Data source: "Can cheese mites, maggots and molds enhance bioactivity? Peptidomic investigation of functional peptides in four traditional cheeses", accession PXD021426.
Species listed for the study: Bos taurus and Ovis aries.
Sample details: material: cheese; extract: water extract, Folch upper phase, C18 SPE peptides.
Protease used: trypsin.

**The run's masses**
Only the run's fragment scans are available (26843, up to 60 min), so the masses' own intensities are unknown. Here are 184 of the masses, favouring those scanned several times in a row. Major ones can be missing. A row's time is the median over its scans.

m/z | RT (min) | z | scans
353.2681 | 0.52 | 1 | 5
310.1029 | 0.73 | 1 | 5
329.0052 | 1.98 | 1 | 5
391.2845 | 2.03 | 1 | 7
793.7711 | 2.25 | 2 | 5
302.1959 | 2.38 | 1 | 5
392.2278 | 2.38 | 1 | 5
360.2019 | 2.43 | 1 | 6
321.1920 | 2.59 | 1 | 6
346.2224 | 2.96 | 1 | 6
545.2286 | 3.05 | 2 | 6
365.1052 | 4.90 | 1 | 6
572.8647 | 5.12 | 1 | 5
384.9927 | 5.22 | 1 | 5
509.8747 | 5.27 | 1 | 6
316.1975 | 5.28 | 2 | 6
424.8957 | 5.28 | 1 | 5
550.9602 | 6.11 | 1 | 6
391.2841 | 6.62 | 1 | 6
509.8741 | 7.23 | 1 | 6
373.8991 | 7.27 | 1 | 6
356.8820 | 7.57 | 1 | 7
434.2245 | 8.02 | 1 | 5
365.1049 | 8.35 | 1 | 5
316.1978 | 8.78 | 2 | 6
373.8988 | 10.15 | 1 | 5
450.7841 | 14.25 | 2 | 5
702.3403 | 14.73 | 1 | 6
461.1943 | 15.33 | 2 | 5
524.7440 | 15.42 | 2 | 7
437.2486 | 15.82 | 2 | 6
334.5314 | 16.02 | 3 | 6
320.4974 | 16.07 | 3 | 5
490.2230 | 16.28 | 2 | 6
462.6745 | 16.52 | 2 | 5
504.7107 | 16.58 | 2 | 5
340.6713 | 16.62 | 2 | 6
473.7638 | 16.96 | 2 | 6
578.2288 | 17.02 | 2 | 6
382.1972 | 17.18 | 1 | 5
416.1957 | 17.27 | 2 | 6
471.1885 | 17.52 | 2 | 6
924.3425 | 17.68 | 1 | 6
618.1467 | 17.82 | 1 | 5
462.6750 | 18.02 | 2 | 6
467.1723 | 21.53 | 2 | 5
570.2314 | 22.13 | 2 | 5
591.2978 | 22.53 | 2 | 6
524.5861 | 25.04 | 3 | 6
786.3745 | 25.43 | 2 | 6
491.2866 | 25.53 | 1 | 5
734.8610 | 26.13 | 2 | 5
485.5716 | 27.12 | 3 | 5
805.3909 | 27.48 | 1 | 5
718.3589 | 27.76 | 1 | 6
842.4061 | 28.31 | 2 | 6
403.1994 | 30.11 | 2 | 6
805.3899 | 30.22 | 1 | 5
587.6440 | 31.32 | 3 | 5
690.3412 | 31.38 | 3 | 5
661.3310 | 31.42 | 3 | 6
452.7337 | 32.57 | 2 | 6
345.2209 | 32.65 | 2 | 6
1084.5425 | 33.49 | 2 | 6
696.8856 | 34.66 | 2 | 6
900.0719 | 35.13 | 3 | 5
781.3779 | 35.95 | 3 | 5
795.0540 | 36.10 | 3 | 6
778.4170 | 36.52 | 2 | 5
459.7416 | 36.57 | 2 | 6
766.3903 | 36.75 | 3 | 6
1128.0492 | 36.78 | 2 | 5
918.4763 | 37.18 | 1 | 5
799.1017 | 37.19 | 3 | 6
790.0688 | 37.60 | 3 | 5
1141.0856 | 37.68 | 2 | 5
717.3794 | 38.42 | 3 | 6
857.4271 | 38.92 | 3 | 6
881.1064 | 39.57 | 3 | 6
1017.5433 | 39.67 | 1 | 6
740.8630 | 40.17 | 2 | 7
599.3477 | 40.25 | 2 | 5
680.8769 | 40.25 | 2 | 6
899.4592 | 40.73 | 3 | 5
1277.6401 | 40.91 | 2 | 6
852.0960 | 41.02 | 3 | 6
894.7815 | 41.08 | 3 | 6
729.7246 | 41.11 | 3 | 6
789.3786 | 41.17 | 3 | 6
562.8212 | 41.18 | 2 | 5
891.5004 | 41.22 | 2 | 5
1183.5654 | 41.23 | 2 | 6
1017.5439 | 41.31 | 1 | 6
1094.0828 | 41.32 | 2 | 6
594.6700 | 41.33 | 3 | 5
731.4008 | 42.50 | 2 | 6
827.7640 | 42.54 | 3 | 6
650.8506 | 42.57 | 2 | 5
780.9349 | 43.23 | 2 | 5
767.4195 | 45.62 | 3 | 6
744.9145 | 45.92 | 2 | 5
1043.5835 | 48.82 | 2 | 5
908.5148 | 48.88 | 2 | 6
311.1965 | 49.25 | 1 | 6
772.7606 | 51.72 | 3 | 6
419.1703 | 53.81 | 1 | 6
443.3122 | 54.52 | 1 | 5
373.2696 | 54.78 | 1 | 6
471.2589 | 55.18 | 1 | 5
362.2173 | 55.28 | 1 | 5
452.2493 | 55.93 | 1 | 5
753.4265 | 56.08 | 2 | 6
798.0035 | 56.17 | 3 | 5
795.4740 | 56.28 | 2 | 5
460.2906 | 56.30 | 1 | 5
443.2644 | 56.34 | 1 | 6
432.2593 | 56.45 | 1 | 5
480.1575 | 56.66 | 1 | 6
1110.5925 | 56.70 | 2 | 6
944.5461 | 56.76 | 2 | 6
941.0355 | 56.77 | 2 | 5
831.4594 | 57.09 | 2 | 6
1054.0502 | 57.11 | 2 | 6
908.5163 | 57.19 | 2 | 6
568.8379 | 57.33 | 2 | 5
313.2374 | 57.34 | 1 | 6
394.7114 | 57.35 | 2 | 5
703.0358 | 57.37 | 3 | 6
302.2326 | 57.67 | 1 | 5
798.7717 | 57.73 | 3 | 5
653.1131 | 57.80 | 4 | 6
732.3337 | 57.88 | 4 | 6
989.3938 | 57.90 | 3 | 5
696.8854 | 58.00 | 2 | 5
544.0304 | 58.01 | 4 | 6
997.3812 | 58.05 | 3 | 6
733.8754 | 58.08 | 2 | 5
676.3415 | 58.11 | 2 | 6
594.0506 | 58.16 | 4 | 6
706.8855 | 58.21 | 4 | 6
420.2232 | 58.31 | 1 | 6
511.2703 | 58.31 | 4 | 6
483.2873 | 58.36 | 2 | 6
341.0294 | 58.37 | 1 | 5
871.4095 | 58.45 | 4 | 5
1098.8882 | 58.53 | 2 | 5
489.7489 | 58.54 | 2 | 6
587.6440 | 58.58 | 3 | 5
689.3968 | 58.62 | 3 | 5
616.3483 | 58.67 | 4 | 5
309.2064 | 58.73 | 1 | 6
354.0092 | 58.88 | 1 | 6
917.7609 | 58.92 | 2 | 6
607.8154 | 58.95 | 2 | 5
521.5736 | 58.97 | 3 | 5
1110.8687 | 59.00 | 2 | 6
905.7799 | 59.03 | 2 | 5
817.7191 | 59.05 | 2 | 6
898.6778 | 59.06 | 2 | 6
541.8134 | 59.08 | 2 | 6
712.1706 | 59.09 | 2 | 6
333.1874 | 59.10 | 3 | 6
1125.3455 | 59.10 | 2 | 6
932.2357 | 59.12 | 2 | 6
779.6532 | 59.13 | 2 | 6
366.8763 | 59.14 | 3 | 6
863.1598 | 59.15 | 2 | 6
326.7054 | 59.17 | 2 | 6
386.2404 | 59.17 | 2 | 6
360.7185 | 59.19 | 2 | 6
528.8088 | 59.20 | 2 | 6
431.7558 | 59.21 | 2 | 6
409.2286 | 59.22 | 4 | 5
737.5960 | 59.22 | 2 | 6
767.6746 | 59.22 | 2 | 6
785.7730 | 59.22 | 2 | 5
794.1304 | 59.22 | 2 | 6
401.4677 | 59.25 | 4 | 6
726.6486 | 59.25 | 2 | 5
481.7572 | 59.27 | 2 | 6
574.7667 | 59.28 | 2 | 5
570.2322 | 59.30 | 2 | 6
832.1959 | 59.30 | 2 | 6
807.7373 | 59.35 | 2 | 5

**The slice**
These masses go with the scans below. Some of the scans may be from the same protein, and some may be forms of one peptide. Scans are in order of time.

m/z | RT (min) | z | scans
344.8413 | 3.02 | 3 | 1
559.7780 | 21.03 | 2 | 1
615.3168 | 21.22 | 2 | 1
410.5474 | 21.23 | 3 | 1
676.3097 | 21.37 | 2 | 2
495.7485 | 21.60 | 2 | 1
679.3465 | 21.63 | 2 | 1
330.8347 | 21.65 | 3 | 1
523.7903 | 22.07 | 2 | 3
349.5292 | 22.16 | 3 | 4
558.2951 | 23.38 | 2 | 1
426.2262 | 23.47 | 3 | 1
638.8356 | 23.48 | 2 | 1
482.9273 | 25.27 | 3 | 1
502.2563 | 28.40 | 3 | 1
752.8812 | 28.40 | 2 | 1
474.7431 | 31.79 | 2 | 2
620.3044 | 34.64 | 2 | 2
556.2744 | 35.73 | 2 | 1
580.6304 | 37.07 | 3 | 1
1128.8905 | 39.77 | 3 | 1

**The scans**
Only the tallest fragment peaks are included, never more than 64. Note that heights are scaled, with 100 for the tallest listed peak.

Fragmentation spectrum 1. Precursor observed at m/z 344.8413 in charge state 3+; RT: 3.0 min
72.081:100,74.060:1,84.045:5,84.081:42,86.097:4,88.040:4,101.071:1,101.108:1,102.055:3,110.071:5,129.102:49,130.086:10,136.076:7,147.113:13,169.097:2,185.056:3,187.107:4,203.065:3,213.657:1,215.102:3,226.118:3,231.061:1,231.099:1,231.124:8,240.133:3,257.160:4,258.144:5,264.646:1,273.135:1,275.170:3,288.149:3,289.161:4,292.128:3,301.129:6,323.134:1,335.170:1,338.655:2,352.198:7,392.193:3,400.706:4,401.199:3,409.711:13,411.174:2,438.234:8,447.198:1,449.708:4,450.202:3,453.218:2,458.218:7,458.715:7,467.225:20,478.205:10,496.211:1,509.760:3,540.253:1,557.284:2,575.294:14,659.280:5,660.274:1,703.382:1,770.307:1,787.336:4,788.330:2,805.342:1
Peak identities:
- y1, 147.113
- y1^2+, 74.060
- y2, 275.170
- y3, 438.234
- y4, 575.294
- y4^2+, 288.149
- y5, 703.382
- y5^2+, 352.198
- y6^2+, 409.711
- y7^2+, 467.225
- b2, 215.102
- b4, 458.218
- y1-H2O, 129.102
- y1-NH3, 130.086
- y2-H2O, 257.160
- y2-NH3, 258.144
- y4-H2O, 557.284
- y6-H2O^2+, 400.706
- y6-NH3^2+, 401.199
- y7-NH3^2+, 458.715
- a2, 187.107
- int(DD-CO), 203.065
- int(DD), 231.061
- int(HY-CO), 273.135
- int(YQ), 292.128
- int(HY), 301.129
- int(DDKH), 496.211
- imm(V), 72.081
- imm(Q-NH3), 84.045
- imm(K-NH3), 84.081
- imm(D), 88.040
- imm(Q), 101.071
- imm(K), 101.108
- imm(H), 110.071
- imm(Y), 136.076
Possible sequences:
  VDDKHYQK - almost certain

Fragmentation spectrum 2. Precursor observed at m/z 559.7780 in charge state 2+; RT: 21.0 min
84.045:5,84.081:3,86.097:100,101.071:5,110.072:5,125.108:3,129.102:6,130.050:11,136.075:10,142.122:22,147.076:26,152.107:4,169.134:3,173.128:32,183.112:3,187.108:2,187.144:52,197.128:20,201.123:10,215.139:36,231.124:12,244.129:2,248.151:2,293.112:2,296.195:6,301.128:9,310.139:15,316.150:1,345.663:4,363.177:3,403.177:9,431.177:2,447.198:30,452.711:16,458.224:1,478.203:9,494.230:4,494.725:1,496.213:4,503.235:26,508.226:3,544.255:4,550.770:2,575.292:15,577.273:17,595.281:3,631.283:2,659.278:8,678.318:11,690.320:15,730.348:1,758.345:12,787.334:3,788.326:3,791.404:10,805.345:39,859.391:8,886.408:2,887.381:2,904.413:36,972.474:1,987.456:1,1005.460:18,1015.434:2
Peak identities:
- y1, 147.076
- y2, 310.139
- y3, 447.198
- y4, 575.292
- y5, 690.320
- y5^2+, 345.663
- y6, 805.345
- y6^2+, 403.177
- y7, 904.413
- y7^2+, 452.711
- y8, 1005.460
- y8^2+, 503.235
- b2, 215.139
- b5, 544.255
- b8, 972.474
- y1-NH3, 130.050
- y2-NH3, 293.112
- y6-H2O, 787.334
- y6-NH3, 788.326
- y7-H2O, 886.408
- y7-NH3, 887.381
- y8-H2O, 987.456
- y8-H2O^2+, 494.230
- y8-NH3^2+, 494.725
- b2-H2O, 197.128
- b3-H2O, 296.195
- b7-H2O, 791.404
- a2, 187.144
- precursor-H2O^2+, 550.770
- int(TV-CO), 173.128
- int(TV-H2O), 183.112
- int(TV), 201.123
- int(DK), 244.129
- int(HY), 301.128
- int(TVD), 316.150
- int(TVDD), 431.177
- int(VDDK), 458.224
- int(DDKH), 496.213
- imm(Q-NH3), 84.045
- imm(K-NH3), 84.081
- imm(L/I), 86.097
- imm(Q), 101.071
- imm(H), 110.072
- imm(Y), 136.075
Possible sequences:
  ITVDDKHYQ - almost certain

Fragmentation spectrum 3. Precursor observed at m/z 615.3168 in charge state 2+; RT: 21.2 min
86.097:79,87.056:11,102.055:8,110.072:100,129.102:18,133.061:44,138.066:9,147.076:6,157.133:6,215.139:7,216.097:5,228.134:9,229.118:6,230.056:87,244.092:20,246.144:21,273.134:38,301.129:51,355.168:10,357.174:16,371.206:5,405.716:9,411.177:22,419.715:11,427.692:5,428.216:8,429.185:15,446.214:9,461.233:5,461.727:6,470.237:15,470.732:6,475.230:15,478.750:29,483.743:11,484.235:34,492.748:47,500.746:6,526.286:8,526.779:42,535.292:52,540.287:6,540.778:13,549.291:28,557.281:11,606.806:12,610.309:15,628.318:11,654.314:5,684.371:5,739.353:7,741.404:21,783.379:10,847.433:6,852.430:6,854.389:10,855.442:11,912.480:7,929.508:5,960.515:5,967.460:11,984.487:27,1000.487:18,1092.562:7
Peak identities:
- y1, 133.061
- y2, 246.144
- y8, 929.508
- y9, 1092.562
- b2, 301.129
- b3, 429.185
- b4, 557.281
- b5, 628.318
- b6, 741.404
- b6^2+, 371.206
- b7, 855.442
- b8, 984.487
- b8^2+, 492.748
- b9^2+, 549.291
- y2-H2O, 228.134
- y2-NH3, 229.118
- y3-H2O, 357.174
- y8-NH3, 912.480
- b3-H2O, 411.177
- b5-H2O, 610.309
- b7-NH3^2+, 419.715
- b8-NH3, 967.460
- b8-H2O^2+, 483.743
- b8-NH3^2+, 484.235
- b9-H2O^2+, 540.287
- b9-NH3^2+, 540.778
- a2, 273.134
- precursor-NH3^2+, 606.806
- int(NE-CO), 216.097
- int(NE), 244.092
- int(ALNE), 428.216
- imm(L/I), 86.097
- imm(N), 87.056
- imm(E), 102.055
- imm(H), 110.072
Possible sequences:
  HYQKALNEIN - almost certain

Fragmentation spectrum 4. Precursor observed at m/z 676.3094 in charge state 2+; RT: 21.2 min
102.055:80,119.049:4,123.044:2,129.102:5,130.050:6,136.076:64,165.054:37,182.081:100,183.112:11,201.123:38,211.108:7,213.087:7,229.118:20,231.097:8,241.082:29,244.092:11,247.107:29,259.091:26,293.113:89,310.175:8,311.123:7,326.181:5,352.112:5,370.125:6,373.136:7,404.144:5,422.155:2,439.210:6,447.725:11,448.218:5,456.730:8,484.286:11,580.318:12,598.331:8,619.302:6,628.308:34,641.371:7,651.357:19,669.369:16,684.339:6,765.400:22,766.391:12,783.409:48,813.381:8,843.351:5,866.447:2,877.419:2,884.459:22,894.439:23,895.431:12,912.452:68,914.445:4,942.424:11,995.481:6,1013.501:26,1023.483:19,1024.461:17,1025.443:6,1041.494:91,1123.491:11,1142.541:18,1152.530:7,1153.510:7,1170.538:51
Peak identities:
- y1, 182.081
- y2, 311.123
- y9, 1123.491
- b2, 229.118
- b4, 484.286
- b5, 598.331
- b6, 669.369
- b7, 783.409
- b8, 912.452
- b8^2+, 456.730
- b9, 1041.494
- b10, 1170.538
- y2-H2O, 293.113
- y3-H2O, 422.155
- b2-H2O, 211.108
- b3-H2O, 310.175
- b5-H2O, 580.318
- b6-H2O, 651.357
- b6-H2O^2+, 326.181
- b7-H2O, 765.400
- b8-H2O, 894.439
- b8-NH3, 895.431
- b8-H2O^2+, 447.725
- b8-NH3^2+, 448.218
- b9-H2O, 1023.483
- b9-NH3, 1024.461
- b10-H2O, 1152.530
- b10-NH3, 1153.510
- a1, 102.055
- a2, 201.123
- a6, 641.371
- a8, 884.459
- a9, 1013.501
- a10, 1142.541
- int(EE-CO), 231.097
- int(EE-H2O), 241.082
- int(NE), 244.092
- int(EE), 259.091
- int(NEE), 373.136
- imm(Y), 136.076
Possible sequences:
  EVVRNANEEEY - almost certain

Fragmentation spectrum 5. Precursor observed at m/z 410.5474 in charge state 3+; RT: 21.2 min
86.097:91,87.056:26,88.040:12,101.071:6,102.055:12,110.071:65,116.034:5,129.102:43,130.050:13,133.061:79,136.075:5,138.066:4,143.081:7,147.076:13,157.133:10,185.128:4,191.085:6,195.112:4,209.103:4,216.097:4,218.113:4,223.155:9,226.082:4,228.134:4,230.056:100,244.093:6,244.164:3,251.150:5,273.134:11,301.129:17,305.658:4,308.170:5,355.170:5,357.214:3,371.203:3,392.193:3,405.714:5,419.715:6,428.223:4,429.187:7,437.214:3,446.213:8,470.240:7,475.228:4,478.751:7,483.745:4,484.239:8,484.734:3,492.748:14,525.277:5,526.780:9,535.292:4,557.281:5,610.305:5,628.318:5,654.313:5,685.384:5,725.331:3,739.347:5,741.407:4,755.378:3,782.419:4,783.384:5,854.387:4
The same neutral mass as scan 3, at another charge and at about the same time. Shared peaks include scan 3's b2, b3, b4, b5, b6, b6^2+, b8^2+ and y1.
Peak identities:
- y1, 133.061
- b2, 301.129
- b3, 429.187
- b4, 557.281
- b5, 628.318
- b6, 741.407
- b6^2+, 371.203
- b7^2+, 428.223
- b8^2+, 492.748
- y1-NH3, 116.034
- y2-H2O, 228.134
- b5-H2O, 610.305
- b5-H2O^2+, 305.658
- b7-NH3^2+, 419.715
- b8-H2O^2+, 483.745
- b8-NH3^2+, 484.239
- a2, 273.134
- int(AL-CO), 157.133
- int(AL), 185.128
- int(NE-CO), 216.097
- int(NE-H2O), 226.082
- int(NE), 244.093
- imm(L/I), 86.097
- imm(N), 87.056
- imm(Q), 101.071
- imm(E), 102.055
- imm(H), 110.071
- imm(Y), 136.075
Possible sequences:
  HYQKALNEIN - almost certain

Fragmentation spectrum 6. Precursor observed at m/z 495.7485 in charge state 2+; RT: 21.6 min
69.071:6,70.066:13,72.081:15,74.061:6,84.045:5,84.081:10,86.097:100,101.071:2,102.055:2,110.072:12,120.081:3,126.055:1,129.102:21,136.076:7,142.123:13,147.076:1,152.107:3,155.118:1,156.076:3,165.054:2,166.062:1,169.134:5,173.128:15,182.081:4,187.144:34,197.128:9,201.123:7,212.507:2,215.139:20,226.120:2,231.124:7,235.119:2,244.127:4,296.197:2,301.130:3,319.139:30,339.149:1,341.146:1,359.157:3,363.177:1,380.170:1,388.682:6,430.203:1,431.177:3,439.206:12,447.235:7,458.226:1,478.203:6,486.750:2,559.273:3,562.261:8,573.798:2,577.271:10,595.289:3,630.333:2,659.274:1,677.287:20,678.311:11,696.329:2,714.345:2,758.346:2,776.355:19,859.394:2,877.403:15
Against scan 2, this peptide measures about 128.06 Da lighter. The peaks in common include scan 2's b2. Moved by the same mass: that scan's y2 to 182.081 (y1 here), y3 to 319.139 (y2 here), y4 to 447.235 (y3 here), y5 to 562.261 (y4 here), y6 to 677.287 (y5 here).
Peak identities:
- y1, 182.081
- y2, 319.139
- y3, 447.235
- y4, 562.261
- y5, 677.287
- y5^2+, 339.149
- y6, 776.355
- y6^2+, 388.682
- y7, 877.403
- y7^2+, 439.206
- b2, 215.139
- y2-H2O, 301.130
- y3-NH3, 430.203
- y5-H2O, 659.274
- y6-H2O, 758.346
- y6-NH3^2+, 380.170
- y7-H2O, 859.394
- b2-H2O, 197.128
- b3-H2O, 296.197
- a2, 187.144
- int(TV-CO), 173.128
- int(TV), 201.123
- int(DK), 244.127
- int(DDK), 359.157
- int(TVDD), 431.177
- int(VDDK), 458.226
- imm(V), 72.081
- imm(T), 74.061
- imm(K-NH3), 84.081
- imm(L/I), 86.097
- imm(H), 110.072
- imm(Y), 136.076
Possible sequences:
  ITVDDKHY - almost certain

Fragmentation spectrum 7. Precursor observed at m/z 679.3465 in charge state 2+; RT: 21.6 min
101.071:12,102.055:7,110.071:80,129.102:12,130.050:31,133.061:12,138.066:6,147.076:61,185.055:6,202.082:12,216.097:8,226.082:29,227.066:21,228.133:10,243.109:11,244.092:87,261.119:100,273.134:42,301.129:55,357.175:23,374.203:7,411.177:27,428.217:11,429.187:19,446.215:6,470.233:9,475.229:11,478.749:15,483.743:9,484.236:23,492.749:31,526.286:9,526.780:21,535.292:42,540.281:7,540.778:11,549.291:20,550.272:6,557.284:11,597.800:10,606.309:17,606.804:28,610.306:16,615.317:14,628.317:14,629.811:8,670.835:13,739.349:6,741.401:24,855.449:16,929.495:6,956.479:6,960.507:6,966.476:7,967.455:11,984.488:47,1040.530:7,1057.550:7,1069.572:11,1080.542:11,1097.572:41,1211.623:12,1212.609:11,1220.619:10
Compared with scan 5, this peptide measures about 128.06 Da heavier. The peaks in common include that scan's b2, b3, b4, b5, b6 and b8^2+. Shifted by that mass: that scan's y1 to 261.119 (y2 here).
Peak identities:
- y1, 147.076
- y2, 261.119
- y3, 374.203
- y8, 929.495
- y9, 1057.550
- y10, 1220.619
- b2, 301.129
- b3, 429.187
- b4, 557.284
- b5, 628.317
- b6, 741.401
- b7, 855.449
- b8, 984.488
- b8^2+, 492.749
- b9, 1097.572
- b9^2+, 549.291
- b10, 1211.623
- b10^2+, 606.309
- y1-NH3, 130.050
- y2-H2O, 243.109
- y2-NH3, 244.092
- y3-NH3, 357.175
- y9-NH3, 1040.530
- b3-H2O, 411.177
- b5-H2O, 610.306
- b8-H2O, 966.476
- b8-NH3, 967.455
- b8-H2O^2+, 483.743
- b8-NH3^2+, 484.236
- b9-NH3, 1080.542
- b9-H2O^2+, 540.281
- b9-NH3^2+, 540.778
- b10-NH3^2+, 597.800
- a2, 273.134
- a9, 1069.572
- precursor-NH3^2+, 670.835
- int(LN), 228.133
- imm(Q), 101.071
- imm(E), 102.055
- imm(H), 110.071
Possible sequences:
  HYQKALNEINQ - almost certain

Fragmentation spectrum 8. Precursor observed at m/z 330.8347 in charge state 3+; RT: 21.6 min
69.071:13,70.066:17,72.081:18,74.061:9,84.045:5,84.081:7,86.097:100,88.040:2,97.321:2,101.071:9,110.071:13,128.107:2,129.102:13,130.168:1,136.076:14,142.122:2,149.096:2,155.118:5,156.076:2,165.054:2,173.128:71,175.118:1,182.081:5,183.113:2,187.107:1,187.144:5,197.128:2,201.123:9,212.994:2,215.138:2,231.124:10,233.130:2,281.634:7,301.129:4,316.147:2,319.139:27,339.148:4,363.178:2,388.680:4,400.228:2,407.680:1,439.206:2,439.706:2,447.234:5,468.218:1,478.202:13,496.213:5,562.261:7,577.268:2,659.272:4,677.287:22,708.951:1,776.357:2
Same neutral mass as scan 6, at another charge and at about the same time. Recurring here: scan 6's y2, y3, y4, y5, y5^2+, y6, y6^2+ and y7^2+.
Peak identities:
- y1, 182.081
- y2, 319.139
- y3, 447.234
- y4, 562.261
- y4^2+, 281.634
- y5, 677.287
- y5^2+, 339.148
- y6, 776.357
- y6^2+, 388.680
- y7^2+, 439.206
- b2, 215.138
- y2-H2O, 301.129
- y5-H2O, 659.272
- b2-H2O, 197.128
- a2, 187.144
- int(TV-CO), 173.128
- int(TV-H2O), 183.113
- int(TV), 201.123
- int(TVD), 316.147
- int(DDKH), 496.213
- imm(V), 72.081
- imm(T), 74.061
- imm(K-NH3), 84.081
- imm(L/I), 86.097
- imm(D), 88.040
- imm(H), 110.071
- imm(Y), 136.076
- y7^2+ iso1, 439.706
Possible sequences:
  ITVDDKHY - almost certain

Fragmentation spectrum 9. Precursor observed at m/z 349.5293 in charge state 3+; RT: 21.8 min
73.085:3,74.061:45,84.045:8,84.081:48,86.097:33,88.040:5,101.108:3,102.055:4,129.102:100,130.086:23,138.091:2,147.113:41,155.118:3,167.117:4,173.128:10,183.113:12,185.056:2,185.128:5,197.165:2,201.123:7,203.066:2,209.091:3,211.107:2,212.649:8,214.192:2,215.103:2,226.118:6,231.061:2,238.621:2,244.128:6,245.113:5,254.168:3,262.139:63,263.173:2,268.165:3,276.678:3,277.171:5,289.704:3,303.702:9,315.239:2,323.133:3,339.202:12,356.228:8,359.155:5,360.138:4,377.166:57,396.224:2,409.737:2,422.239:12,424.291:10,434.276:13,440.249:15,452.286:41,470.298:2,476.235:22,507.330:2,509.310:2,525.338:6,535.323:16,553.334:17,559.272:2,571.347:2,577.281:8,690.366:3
Peak identities:
- y1, 147.113
- y1^2+, 74.061
- y2, 262.139
- y3, 377.166
- y4, 476.235
- y4^2+, 238.621
- y5, 577.281
- y6, 690.366
- y7^2+, 409.737
- b4, 470.298
- b5, 571.347
- y1-H2O, 129.102
- y1-NH3, 130.086
- y2-H2O, 244.128
- y2-NH3, 245.113
- y3-H2O, 359.155
- y3-NH3, 360.138
- y5-H2O, 559.272
- b2-H2O, 211.107
- b3-H2O, 339.202
- b4-H2O, 452.286
- b5-H2O, 553.334
- b5-H2O^2+, 277.171
- a1, 102.055
- a2, 201.123
- int(DD-CO), 203.066
- int(VD), 215.103
- int(DD), 231.061
- imm(E-H2O), 84.045
- imm(K-NH3), 84.081
- imm(L/I), 86.097
- imm(D), 88.040
- imm(K), 101.108
Possible sequences:
  EVKITVDDK - almost certain

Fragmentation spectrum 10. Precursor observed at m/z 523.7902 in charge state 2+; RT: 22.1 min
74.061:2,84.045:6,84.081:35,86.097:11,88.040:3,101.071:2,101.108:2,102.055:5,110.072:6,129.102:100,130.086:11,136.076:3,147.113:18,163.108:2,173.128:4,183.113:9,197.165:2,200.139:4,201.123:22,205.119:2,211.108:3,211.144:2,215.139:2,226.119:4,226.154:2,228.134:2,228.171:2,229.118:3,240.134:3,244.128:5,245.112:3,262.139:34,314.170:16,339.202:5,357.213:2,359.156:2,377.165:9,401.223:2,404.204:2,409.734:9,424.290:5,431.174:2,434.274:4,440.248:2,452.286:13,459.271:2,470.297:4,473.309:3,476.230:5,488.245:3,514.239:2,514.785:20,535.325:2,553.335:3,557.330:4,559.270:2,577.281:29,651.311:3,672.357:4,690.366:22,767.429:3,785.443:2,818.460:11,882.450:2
Same neutral mass as scan 9, at another charge and at about the same time. Shared peaks include that scan's b4, y1, y2, y3, y4, y5, y6 and y7^2+.
Peak identities:
- y1, 147.113
- y2, 262.139
- y3, 377.165
- y4, 476.230
- y5, 577.281
- y6, 690.366
- y7, 818.460
- y7^2+, 409.734
- y8^2+, 459.271
- b2, 229.118
- b3, 357.213
- b4, 470.297
- b7, 785.443
- y1-H2O, 129.102
- y1-NH3, 130.086
- y2-H2O, 244.128
- y2-NH3, 245.112
- y3-H2O, 359.156
- y5-H2O, 559.270
- y6-H2O, 672.357
- y7-NH3^2+, 401.223
- b2-H2O, 211.108
- b3-H2O, 339.202
- b4-H2O, 452.286
- b5-H2O, 553.335
- b7-H2O, 767.429
- b8-H2O, 882.450
- a1, 102.055
- a2, 201.123
- precursor-H2O^2+, 514.785
- int(IT), 215.139
- int(VK), 228.171
- int(TVDD), 431.174
- imm(T), 74.061
- imm(E-H2O), 84.045
- imm(K-NH3), 84.081
- imm(L/I), 86.097
- imm(D), 88.040
- imm(K), 101.108
Possible sequences:
  EVKITVDDK - almost certain

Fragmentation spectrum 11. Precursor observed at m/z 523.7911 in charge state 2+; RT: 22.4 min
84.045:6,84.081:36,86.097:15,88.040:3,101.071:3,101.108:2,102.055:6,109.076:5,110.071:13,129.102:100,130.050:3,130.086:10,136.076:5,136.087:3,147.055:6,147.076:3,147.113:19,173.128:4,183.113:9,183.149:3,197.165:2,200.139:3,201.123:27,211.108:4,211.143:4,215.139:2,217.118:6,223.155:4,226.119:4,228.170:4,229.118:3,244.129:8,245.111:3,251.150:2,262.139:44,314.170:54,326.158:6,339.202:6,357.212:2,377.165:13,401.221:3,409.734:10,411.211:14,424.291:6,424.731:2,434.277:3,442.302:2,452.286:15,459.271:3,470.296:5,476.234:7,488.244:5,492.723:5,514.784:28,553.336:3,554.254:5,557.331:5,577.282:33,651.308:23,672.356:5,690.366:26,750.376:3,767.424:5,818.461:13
Same neutral mass as scan 9, in a different charge state. Shared peaks include scan 9's b4, y1, y2, y3, y4, y5, y6 and y7^2+.
Peak identities:
- y1, 147.113
- y2, 262.139
- y3, 377.165
- y4, 476.234
- y5, 577.282
- y6, 690.366
- y7, 818.461
- y7^2+, 409.734
- y8^2+, 459.271
- b2, 229.118
- b3, 357.212
- b4, 470.296
- y1-H2O, 129.102
- y1-NH3, 130.086
- y2-H2O, 244.129
- y2-NH3, 245.111
- y6-H2O, 672.356
- y7-NH3^2+, 401.221
- b2-H2O, 211.108
- b3-H2O, 339.202
- b4-H2O, 452.286
- b5-H2O, 553.336
- b7-H2O, 767.424
- a1, 102.055
- a2, 201.123
- a4, 442.302
- precursor-H2O^2+, 514.784
- int(IT), 215.139
- int(VK), 228.170
- imm(E-H2O), 84.045
- imm(K-NH3), 84.081
- imm(L/I), 86.097
- imm(D), 88.040
- imm(K), 101.108
Possible sequences:
  EVKITVDDK - almost certain

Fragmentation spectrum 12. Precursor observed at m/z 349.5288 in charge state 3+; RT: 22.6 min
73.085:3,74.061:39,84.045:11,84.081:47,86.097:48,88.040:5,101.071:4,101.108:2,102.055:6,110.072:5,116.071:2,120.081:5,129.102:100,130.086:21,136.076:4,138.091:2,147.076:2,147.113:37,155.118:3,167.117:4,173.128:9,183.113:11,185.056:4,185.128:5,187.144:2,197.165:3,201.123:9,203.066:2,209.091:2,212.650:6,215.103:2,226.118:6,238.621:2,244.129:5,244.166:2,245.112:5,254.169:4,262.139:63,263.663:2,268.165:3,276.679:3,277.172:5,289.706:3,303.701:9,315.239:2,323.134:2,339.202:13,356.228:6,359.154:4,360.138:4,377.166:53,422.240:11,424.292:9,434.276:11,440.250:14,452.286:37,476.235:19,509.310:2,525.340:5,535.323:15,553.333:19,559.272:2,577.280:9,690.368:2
Same neutral mass as scan 10, at another charge. The peaks in common include scan 10's y1, y2, y3, y4, y5 and y6.
Peak identities:
- y1, 147.113
- y1^2+, 74.061
- y2, 262.139
- y3, 377.166
- y4, 476.235
- y4^2+, 238.621
- y5, 577.280
- y6, 690.368
- y1-H2O, 129.102
- y1-NH3, 130.086
- y2-H2O, 244.129
- y2-NH3, 245.112
- y3-H2O, 359.154
- y3-NH3, 360.138
- y5-H2O, 559.272
- b3-H2O, 339.202
- b4-H2O, 452.286
- b5-H2O, 553.333
- b5-H2O^2+, 277.172
- a1, 102.055
- a2, 201.123
- int(VD), 215.103
- imm(E-H2O), 84.045
- imm(K-NH3), 84.081
- imm(L/I), 86.097
- imm(D), 88.040
- imm(K), 101.108
Possible sequences:
  EVKITVDDK - almost certain

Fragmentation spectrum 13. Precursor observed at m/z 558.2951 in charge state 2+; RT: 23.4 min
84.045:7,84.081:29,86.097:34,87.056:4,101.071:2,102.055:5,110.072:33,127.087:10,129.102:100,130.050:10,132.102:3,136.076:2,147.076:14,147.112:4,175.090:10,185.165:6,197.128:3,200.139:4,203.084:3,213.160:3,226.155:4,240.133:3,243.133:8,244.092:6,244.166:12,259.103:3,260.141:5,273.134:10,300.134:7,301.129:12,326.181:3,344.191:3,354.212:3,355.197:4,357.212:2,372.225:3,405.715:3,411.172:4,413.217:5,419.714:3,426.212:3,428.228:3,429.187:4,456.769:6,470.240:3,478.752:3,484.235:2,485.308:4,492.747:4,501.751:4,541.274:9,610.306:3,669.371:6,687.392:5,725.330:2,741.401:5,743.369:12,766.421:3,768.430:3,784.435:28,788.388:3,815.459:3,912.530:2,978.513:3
Compared with scan 3, the neutral mass is about 114.04 Da lighter. Shared peaks include that scan's b2, b3, b6 and b8^2+. Moved by the same mass: that scan's y2 to 132.102 (y1 here), y8 to 815.459 (y7 here), y9 to 978.513 (y8 here).
Peak identities:
- y1, 132.102
- y7, 815.459
- y8, 978.513
- b2, 301.129
- b3, 429.187
- b6, 741.401
- b7^2+, 428.228
- b8^2+, 492.747
- y2-H2O, 243.133
- b3-H2O, 411.172
- b5-H2O, 610.306
- b7-NH3^2+, 419.714
- b8-NH3^2+, 484.235
- a2, 273.134
- imm(E-H2O), 84.045
- imm(K-NH3), 84.081
- imm(L/I), 86.097
- imm(N), 87.056
- imm(Q), 101.071
- imm(E), 102.055
- imm(H), 110.072
- imm(Y), 136.076
Possible sequences:
  HYQKALNEI - highly likely

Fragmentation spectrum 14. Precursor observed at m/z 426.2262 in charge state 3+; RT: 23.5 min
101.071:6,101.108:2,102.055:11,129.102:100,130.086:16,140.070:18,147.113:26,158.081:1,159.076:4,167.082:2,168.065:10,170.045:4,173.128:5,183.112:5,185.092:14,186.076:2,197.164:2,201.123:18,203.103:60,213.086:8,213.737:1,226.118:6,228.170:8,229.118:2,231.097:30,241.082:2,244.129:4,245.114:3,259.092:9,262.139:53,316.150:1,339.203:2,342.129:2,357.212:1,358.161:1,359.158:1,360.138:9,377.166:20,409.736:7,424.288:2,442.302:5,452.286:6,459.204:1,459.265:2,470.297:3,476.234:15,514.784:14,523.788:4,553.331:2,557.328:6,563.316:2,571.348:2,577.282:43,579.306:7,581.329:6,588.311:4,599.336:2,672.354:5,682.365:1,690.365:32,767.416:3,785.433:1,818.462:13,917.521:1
Against scan 11, the neutral mass is about 230.09 Da heavier. The peaks in common include that scan's y2, y3, y4, y5, y6, y7, y7^2+ and y8^2+. Moved by the same mass: that scan's b2 to 459.204 (b4 here).
Peak identities:
- y1, 147.113
- y2, 262.139
- y3, 377.166
- y4, 476.234
- y5, 577.282
- y6, 690.365
- y7, 818.462
- y7^2+, 409.736
- y8, 917.521
- y8^2+, 459.265
- y9^2+, 523.788
- y10^2+, 588.311
- b2, 231.097
- b3, 360.138
- b4, 459.204
- y1-H2O, 129.102
- y1-NH3, 130.086
- y2-H2O, 244.129
- y2-NH3, 245.114
- y3-H2O, 359.158
- y6-H2O, 672.354
- y9-H2O^2+, 514.784
- y10-H2O^2+, 579.306
- b2-H2O, 213.086
- b3-H2O, 342.129
- a2, 203.103
- int(TV-CO), 173.128
- int(TV-H2O), 183.112
- int(TV), 201.123
- int(VK), 228.170
- int(EV), 229.118
- int(EE-H2O), 241.082
- int(EE), 259.092
- int(TVD), 316.150
- int(EVK-H2O), 339.203
- int(EVK), 357.212
- int(EEV), 358.161
- int(VKIT), 442.302
- int(EVKI), 470.297
- imm(K), 101.108
- imm(E), 102.055
Possible sequences:
  TEEVKITVDDK - almost certain

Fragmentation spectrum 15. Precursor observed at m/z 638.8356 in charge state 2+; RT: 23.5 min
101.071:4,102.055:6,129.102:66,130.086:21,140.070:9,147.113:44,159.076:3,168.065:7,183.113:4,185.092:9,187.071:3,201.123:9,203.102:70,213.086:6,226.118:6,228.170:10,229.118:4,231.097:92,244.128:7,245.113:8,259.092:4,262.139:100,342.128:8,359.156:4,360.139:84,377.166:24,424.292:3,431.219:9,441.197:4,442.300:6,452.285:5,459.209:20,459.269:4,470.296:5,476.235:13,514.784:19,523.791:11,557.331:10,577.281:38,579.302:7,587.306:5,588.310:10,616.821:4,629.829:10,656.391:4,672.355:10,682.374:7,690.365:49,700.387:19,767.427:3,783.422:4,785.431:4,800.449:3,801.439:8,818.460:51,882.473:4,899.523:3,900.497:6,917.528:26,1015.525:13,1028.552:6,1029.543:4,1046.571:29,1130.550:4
Same neutral mass as scan 14, at another charge and at about the same time. Shared peaks include that scan's y4, y5, y6, y7, y8, y8^2+, y9^2+ and y10^2+.
Peak identities:
- y1, 147.113
- y2, 262.139
- y3, 377.166
- y4, 476.235
- y5, 577.281
- y6, 690.365
- y7, 818.460
- y8, 917.528
- y8^2+, 459.269
- y9, 1046.571
- y9^2+, 523.791
- y10^2+, 588.310
- b2, 231.097
- b3, 360.139
- b4, 459.209
- b5, 587.306
- b6, 700.387
- b7, 801.439
- b8, 900.497
- b9, 1015.525
- b10, 1130.550
- y1-H2O, 129.102
- y1-NH3, 130.086
- y2-H2O, 244.128
- y2-NH3, 245.113
- y3-H2O, 359.156
- y6-H2O, 672.355
- y7-H2O, 800.449
- y8-H2O, 899.523
- y9-H2O, 1028.552
- y9-NH3, 1029.543
- y9-H2O^2+, 514.784
- y10-H2O^2+, 579.302
- b2-H2O, 213.086
- b3-H2O, 342.128
- b4-H2O, 441.197
- b6-H2O, 682.374
- b7-H2O, 783.422
- a2, 203.102
- precursor-H2O^2+, 629.829
- int(TV-H2O), 183.113
- int(TV), 201.123
- int(VK), 228.170
- int(EV), 229.118
- int(EE), 259.092
- int(VKIT), 442.300
- int(EVKI), 470.296
- imm(E), 102.055
Possible sequences:
  TEEVKITVDDK - almost certain

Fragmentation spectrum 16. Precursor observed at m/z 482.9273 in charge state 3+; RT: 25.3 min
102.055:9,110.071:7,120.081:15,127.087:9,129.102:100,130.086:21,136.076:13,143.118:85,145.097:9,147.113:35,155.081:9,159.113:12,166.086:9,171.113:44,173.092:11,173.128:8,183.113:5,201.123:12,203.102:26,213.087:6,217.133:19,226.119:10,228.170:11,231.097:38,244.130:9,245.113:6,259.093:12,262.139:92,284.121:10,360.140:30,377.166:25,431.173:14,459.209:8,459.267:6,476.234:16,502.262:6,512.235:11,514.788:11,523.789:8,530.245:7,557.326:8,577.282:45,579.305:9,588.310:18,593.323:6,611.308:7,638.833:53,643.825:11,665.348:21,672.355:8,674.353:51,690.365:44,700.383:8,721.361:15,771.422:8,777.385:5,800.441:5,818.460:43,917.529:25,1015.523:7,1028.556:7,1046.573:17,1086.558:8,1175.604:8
Compared with scan 14, the neutral mass is about 170.10 Da heavier. Recurring here: scan 14's y4, y5, y6, y7, y8, y8^2+, y9^2+ and y10^2+. Shifted by that mass: that scan's b3 to 530.245 (b5 here).
Peak identities:
- y1, 147.113
- y2, 262.139
- y3, 377.166
- y4, 476.234
- y5, 577.282
- y6, 690.365
- y7, 818.460
- y8, 917.529
- y8^2+, 459.267
- y9, 1046.573
- y9^2+, 523.789
- y10, 1175.604
- y10^2+, 588.310
- y11^2+, 638.833
- y12^2+, 674.353
- b2, 171.113
- b5, 530.245
- b11^2+, 593.323
- y1-H2O, 129.102
- y1-NH3, 130.086
- y2-H2O, 244.130
- y2-NH3, 245.113
- y3-NH3, 360.140
- y4-NH3, 459.209
- y6-H2O, 672.355
- y9-H2O, 1028.556
- y9-H2O^2+, 514.788
- y10-H2O^2+, 579.305
- y12-H2O^2+, 665.348
- b5-H2O, 512.235
- b6-H2O, 611.308
- a2, 143.118
- int(AT-CO), 145.097
- int(AT-H2O), 155.081
- int(AT), 173.092
- int(TV-CO), 173.128
- int(TV-H2O), 183.113
- int(TV), 201.123
- int(TE-CO), 203.102
- int(TE-H2O), 213.087
- int(VK), 228.170
- int(TE), 231.097
- int(EE), 259.093
- int(ATEE), 431.173
- imm(E), 102.055
Possible sequences:
  VATEEVKITVDDK - almost certain

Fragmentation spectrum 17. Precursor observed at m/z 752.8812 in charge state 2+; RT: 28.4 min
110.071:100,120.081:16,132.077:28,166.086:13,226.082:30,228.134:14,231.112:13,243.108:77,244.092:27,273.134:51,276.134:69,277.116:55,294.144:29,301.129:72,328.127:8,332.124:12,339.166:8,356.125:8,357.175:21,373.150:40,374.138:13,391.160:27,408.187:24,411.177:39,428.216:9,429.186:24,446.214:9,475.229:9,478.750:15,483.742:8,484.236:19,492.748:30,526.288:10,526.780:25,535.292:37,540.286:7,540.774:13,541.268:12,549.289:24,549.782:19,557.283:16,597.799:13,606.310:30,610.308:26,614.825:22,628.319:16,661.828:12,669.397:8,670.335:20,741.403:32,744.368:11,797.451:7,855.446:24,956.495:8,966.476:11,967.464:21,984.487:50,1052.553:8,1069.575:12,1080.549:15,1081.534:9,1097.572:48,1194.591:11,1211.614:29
Compared with scan 7, the neutral mass is about 147.07 Da heavier. The peaks in common include that scan's b6, b7, b8, b8^2+, b9, b9^2+, b10 and b10^2+. Shifted by that mass: that scan's y1 to 294.144 (y2 here), y2 to 408.187 (y3 here).
Peak identities:
- y1, 166.086
- y2, 294.144
- y3, 408.187
- b2, 301.129
- b3, 429.186
- b4, 557.283
- b5, 628.319
- b6, 741.403
- b7, 855.446
- b8, 984.487
- b8^2+, 492.748
- b9, 1097.572
- b9^2+, 549.289
- b10, 1211.614
- b10^2+, 606.310
- b11^2+, 670.335
- y2-H2O, 276.134
- y2-NH3, 277.116
- y3-NH3, 391.160
- b3-H2O, 411.177
- b5-H2O, 610.308
- b8-H2O, 966.476
- b8-NH3, 967.464
- b8-H2O^2+, 483.742
- b8-NH3^2+, 484.236
- b9-NH3, 1080.549
- b9-H2O^2+, 540.286
- b9-NH3^2+, 540.774
- b10-NH3, 1194.591
- b10-NH3^2+, 597.799
- b11-NH3^2+, 661.828
- a2, 273.134
- a8, 956.495
- a9, 1069.575
- precursor-NH3^2+, 744.368
- int(NE-H2O), 226.082
- int(LN), 228.134
- int(NQ), 243.108
- int(NE), 244.092
- int(LNE-H2O), 339.166
- int(LNE), 357.175
- int(ALNE), 428.216
- imm(H), 110.071
- imm(F), 120.081
Possible sequences:
  HYQKALNEINQF - almost certain

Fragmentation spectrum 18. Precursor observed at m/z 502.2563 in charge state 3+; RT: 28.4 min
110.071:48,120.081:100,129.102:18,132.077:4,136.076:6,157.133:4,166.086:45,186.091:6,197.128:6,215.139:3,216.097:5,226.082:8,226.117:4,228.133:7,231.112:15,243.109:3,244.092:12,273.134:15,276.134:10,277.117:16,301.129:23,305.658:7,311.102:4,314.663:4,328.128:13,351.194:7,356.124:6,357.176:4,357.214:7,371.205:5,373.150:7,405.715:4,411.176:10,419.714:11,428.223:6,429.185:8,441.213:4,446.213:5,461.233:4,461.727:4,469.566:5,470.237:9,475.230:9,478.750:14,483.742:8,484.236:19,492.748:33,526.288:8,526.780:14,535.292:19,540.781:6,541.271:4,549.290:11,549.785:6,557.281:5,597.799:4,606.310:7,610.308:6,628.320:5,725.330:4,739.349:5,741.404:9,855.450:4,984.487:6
Same neutral mass as scan 17, in a different charge state and at about the same time. The peaks in common include that scan's b5, b6, b7, b8, b8^2+, b9^2+, b10^2+ and y1.
Peak identities:
- y1, 166.086
- b2, 301.129
- b3, 429.185
- b4, 557.281
- b5, 628.320
- b5^2+, 314.663
- b6, 741.404
- b6^2+, 371.205
- b7, 855.450
- b7^2+, 428.223
- b8, 984.487
- b8^2+, 492.748
- b9^2+, 549.290
- b10^2+, 606.310
- y2-H2O, 276.134
- y2-NH3, 277.117
- b3-H2O, 411.176
- b5-H2O, 610.308
- b5-H2O^2+, 305.658
- b7-NH3^2+, 419.714
- b8-H2O^2+, 483.742
- b8-NH3^2+, 484.236
- b9-NH3^2+, 540.781
- b10-NH3^2+, 597.799
- a2, 273.134
- int(NE-CO), 216.097
- int(NE-H2O), 226.082
- int(LN), 228.133
- int(NQ), 243.109
- int(NE), 244.092
- int(LNE), 357.176
- imm(H), 110.071
- imm(F), 120.081
- imm(Y), 136.076
Possible sequences:
  HYQKALNEINQF - almost certain

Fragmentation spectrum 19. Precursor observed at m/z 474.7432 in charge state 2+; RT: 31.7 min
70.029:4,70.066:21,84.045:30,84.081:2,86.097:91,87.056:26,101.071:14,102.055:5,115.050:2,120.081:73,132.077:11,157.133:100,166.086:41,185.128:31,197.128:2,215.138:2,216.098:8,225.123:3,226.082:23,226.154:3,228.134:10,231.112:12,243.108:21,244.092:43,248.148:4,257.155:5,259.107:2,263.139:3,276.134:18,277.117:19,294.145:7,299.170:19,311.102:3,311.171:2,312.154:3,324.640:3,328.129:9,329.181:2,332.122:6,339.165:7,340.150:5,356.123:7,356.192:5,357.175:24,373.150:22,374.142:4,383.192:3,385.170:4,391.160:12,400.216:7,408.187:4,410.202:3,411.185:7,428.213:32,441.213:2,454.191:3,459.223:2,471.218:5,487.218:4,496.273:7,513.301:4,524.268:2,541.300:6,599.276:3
Against scan 18, the neutral mass is about 556.28 Da lighter. Recurring here: that scan's y1. Moved by the same mass: scan 18's b6 to 185.128 (b2 here), b7 to 299.170 (b3 here), b8 to 428.213 (b4 here).
Peak identities:
- y1, 166.086
- y2, 294.145
- y3, 408.187
- b2, 185.128
- b3, 299.170
- b4, 428.213
- b5, 541.300
- y2-H2O, 276.134
- y2-NH3, 277.117
- y3-NH3, 391.160
- b4-H2O, 410.202
- b4-NH3, 411.185
- b5-NH3, 524.268
- a2, 157.133
- a4, 400.216
- a5, 513.301
- int(NE-CO), 216.098
- int(NE-H2O), 226.082
- int(LN), 228.134
- int(NQ), 243.108
- int(NE), 244.092
- int(LNE-H2O), 339.165
- int(INQ), 356.192
- int(LNE), 357.175
- int(NEIN), 471.218
- imm(E-H2O), 84.045
- imm(L/I), 86.097
- imm(N), 87.056
- imm(Q), 101.071
- imm(E), 102.055
- imm(F), 120.081
Possible sequences:
  ALNEINQF - almost certain

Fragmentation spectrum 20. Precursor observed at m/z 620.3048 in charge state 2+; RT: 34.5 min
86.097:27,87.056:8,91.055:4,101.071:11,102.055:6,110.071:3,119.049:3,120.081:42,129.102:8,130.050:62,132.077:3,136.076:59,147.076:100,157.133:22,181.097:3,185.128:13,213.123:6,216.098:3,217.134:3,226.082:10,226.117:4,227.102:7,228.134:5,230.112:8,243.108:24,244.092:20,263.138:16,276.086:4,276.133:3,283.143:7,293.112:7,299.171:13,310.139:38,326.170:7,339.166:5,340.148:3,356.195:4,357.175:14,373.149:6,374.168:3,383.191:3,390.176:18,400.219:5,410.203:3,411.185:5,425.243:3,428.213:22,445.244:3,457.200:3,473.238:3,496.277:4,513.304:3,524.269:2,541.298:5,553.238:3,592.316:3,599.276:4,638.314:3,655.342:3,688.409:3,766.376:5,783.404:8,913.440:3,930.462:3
Relative to scan 19, this peptide measures about 291.12 Da heavier. Shared peaks include that scan's b2, b3, b4 and b5.
Peak identities:
- y1, 147.076
- y2, 310.139
- b2, 185.128
- b3, 299.171
- b4, 428.213
- b5, 541.298
- b6, 655.342
- b7, 783.404
- b8, 930.462
- y1-NH3, 130.050
- y2-NH3, 293.112
- b4-H2O, 410.203
- b4-NH3, 411.185
- b5-NH3, 524.269
- b6-NH3, 638.314
- b7-NH3, 766.376
- b8-NH3, 913.440
- a2, 157.133
- a4, 400.219
- a5, 513.304
- int(NE-CO), 216.098
- int(NE-H2O), 226.082
- int(LN), 228.134
- int(NQ), 243.108
- int(NE), 244.092
- int(QF), 276.133
- int(LNE-H2O), 339.166
- int(INQ), 356.195
- int(LNE), 357.175
- int(NQF), 390.176
- int(NQFY), 553.238
- imm(L/I), 86.097
- imm(N), 87.056
- imm(Q), 101.071
- imm(E), 102.055
- imm(F), 120.081
- imm(Y), 136.076
Possible sequences:
  ALNEINQFYQ - almost certain

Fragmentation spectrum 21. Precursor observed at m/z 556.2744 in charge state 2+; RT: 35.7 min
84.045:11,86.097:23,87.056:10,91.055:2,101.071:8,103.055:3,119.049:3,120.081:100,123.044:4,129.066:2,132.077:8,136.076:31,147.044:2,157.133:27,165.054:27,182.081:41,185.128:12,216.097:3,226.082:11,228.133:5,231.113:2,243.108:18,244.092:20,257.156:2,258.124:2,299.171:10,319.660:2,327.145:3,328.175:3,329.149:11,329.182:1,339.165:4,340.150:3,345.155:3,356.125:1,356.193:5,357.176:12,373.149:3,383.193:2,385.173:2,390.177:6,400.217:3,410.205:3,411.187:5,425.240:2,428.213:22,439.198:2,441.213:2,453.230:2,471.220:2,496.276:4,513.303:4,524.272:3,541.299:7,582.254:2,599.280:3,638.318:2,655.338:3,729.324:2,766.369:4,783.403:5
Against scan 20, the neutral mass is about 128.06 Da lighter. The peaks in common include scan 20's b2, b3, b4, b5, b6 and b7. Moved by the same mass: that scan's y2 to 182.081 (y1 here).
Peak identities:
- y1, 182.081
- y2, 329.149
- b2, 185.128
- b3, 299.171
- b4, 428.213
- b5, 541.299
- b6, 655.338
- b7, 783.403
- y3-H2O, 439.198
- b4-H2O, 410.205
- b4-NH3, 411.187
- b5-NH3, 524.272
- b6-NH3, 638.318
- b7-NH3, 766.369
- a2, 157.133
- a4, 400.217
- a5, 513.303
- int(NE-CO), 216.097
- int(NE-H2O), 226.082
- int(LN), 228.133
- int(NQ), 243.108
- int(NE), 244.092
- int(LNE-H2O), 339.165
- int(INQ), 356.193
- int(LNE), 357.176
- int(NQF), 390.177
- int(NEIN), 471.220
- imm(E-H2O), 84.045
- imm(L/I), 86.097
- imm(N), 87.056
- imm(Q), 101.071
- imm(F), 120.081
- imm(Y), 136.076
Possible sequences:
  ALNEINQFY - almost certain

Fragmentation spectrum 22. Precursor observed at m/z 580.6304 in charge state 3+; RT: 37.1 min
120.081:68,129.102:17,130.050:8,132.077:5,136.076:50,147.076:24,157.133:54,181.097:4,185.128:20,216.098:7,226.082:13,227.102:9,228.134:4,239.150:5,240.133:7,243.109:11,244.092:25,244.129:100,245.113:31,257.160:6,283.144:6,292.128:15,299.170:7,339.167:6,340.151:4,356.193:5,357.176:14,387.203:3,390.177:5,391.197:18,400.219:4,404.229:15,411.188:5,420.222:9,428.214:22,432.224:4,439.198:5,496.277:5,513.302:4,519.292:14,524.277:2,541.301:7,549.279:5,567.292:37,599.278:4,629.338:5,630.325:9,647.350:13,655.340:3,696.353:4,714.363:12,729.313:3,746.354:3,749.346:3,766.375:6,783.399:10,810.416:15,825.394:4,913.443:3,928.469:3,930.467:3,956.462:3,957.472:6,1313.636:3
Against scan 20, the neutral mass is about 500.27 Da heavier. Shared peaks include scan 20's b2, b3, b4, b5, b6, b7, b8 and y1. Moved by the same mass: that scan's y2 to 810.416 (y6 here).
Peak identities:
- y1, 147.076
- y2, 244.129
- y3, 391.197
- y4, 519.292
- y5, 647.350
- y6, 810.416
- b2, 185.128
- b3, 299.170
- b4, 428.214
- b5, 541.301
- b6, 655.340
- b7, 783.399
- b8, 930.467
- y1-NH3, 130.050
- y2-NH3, 227.102
- y5-NH3, 630.325
- b4-NH3, 411.188
- b7-NH3, 766.375
- b8-NH3, 913.443
- a2, 157.133
- a4, 400.219
- a5, 513.302
- int(NE-CO), 216.098
- int(NE-H2O), 226.082
- int(LN), 228.134
- int(NQ), 243.109
- int(NE), 244.092
- int(QK), 257.160
- int(YQ), 292.128
- int(LNE-H2O), 339.167
- int(INQ), 356.193
- int(LNE), 357.176
- int(NQF), 390.177
- int(QKF), 404.229
- int(YQK), 420.222
- int(QFY), 439.198
- int(FYQK), 567.292
- imm(F), 120.081
- imm(Y), 136.076
Possible sequences:
  ALNEINQFYQKFPQ - almost certain

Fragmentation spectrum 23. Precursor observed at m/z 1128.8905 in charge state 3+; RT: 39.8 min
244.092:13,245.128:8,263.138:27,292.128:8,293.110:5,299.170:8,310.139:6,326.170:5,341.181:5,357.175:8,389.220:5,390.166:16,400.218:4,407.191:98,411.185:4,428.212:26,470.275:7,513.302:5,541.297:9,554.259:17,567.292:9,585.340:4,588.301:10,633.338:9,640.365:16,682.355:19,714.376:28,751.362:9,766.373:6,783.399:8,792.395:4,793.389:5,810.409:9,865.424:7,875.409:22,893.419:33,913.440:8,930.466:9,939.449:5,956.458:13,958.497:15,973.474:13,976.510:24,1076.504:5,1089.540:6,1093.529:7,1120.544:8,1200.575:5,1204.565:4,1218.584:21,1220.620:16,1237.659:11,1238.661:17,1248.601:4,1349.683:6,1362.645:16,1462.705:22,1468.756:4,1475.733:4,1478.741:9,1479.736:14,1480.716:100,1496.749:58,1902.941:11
Peak identities:
- b3, 299.170
- b4, 428.212
- b5, 541.297
- b7, 783.399
- b8, 930.466
- b9, 1093.529
- b11, 1349.683
- b12, 1496.749
- b4-NH3, 411.185
- b7-NH3, 766.373
- b8-NH3, 913.440
- b9-NH3, 1076.504
- b10-NH3, 1204.565
- b12-H2O, 1478.741
- b12-NH3, 1479.736
- a4, 400.218
- a5, 513.302
- a12, 1468.756
Possible sequences:
  ALNEINQFYQKFPQY(ph)LQYLYQGPIVLN - about even
  ALNEINQFYQKFPQYLQY(ph)LYQGPIVLN - less likely
  ALNEINQFYQKFPQYLQYLY(ph)QGPIVLN - less likely

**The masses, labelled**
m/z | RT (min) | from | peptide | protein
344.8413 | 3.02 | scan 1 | VDDKHYQK | CSN1S2
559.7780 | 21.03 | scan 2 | ITVDDKHYQ | CSN1S2
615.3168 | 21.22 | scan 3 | HYQKALNEIN | CSN1S2
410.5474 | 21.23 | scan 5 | HYQKALNEIN | CSN1S2
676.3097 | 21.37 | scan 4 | EVVRNANEEEY | CSN1S2
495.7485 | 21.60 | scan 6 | ITVDDKHY | CSN1S2
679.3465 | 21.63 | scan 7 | HYQKALNEINQ | CSN1S2
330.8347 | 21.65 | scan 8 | ITVDDKHY | CSN1S2
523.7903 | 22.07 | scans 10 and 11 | EVKITVDDK | CSN1S2
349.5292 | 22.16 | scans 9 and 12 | EVKITVDDK | CSN1S2
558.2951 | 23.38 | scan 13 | HYQKALNEI | CSN1S2
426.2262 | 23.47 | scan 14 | TEEVKITVDDK | CSN1S2
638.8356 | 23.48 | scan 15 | TEEVKITVDDK | CSN1S2
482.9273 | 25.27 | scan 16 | VATEEVKITVDDK | CSN1S2
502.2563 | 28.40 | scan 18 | HYQKALNEINQF | CSN1S2
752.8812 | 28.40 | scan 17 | HYQKALNEINQF | CSN1S2
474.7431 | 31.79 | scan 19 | ALNEINQF | CSN1S2
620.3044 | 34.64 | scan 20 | ALNEINQFYQ | CSN1S2
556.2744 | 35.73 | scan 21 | ALNEINQFY | CSN1S2
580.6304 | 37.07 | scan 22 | ALNEINQFYQKFPQ | CSN1S2
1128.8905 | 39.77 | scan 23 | ALNEINQFYQKFPQY(ph)LQYLYQGPIVLN (site uncertain) | CSN1S2

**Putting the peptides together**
- Scans 1, 2, 3, 4, 5, 6, 7, 8, 9, 10, 11, 12, 13, 14, 15, 16, 17, 18, 19, 20, 21, 22 and 23: 16 peptides of Alpha-S2-casein (CSN1S2, P02663). These scans cover residues 57-67 and 79-122 of its 222 residues.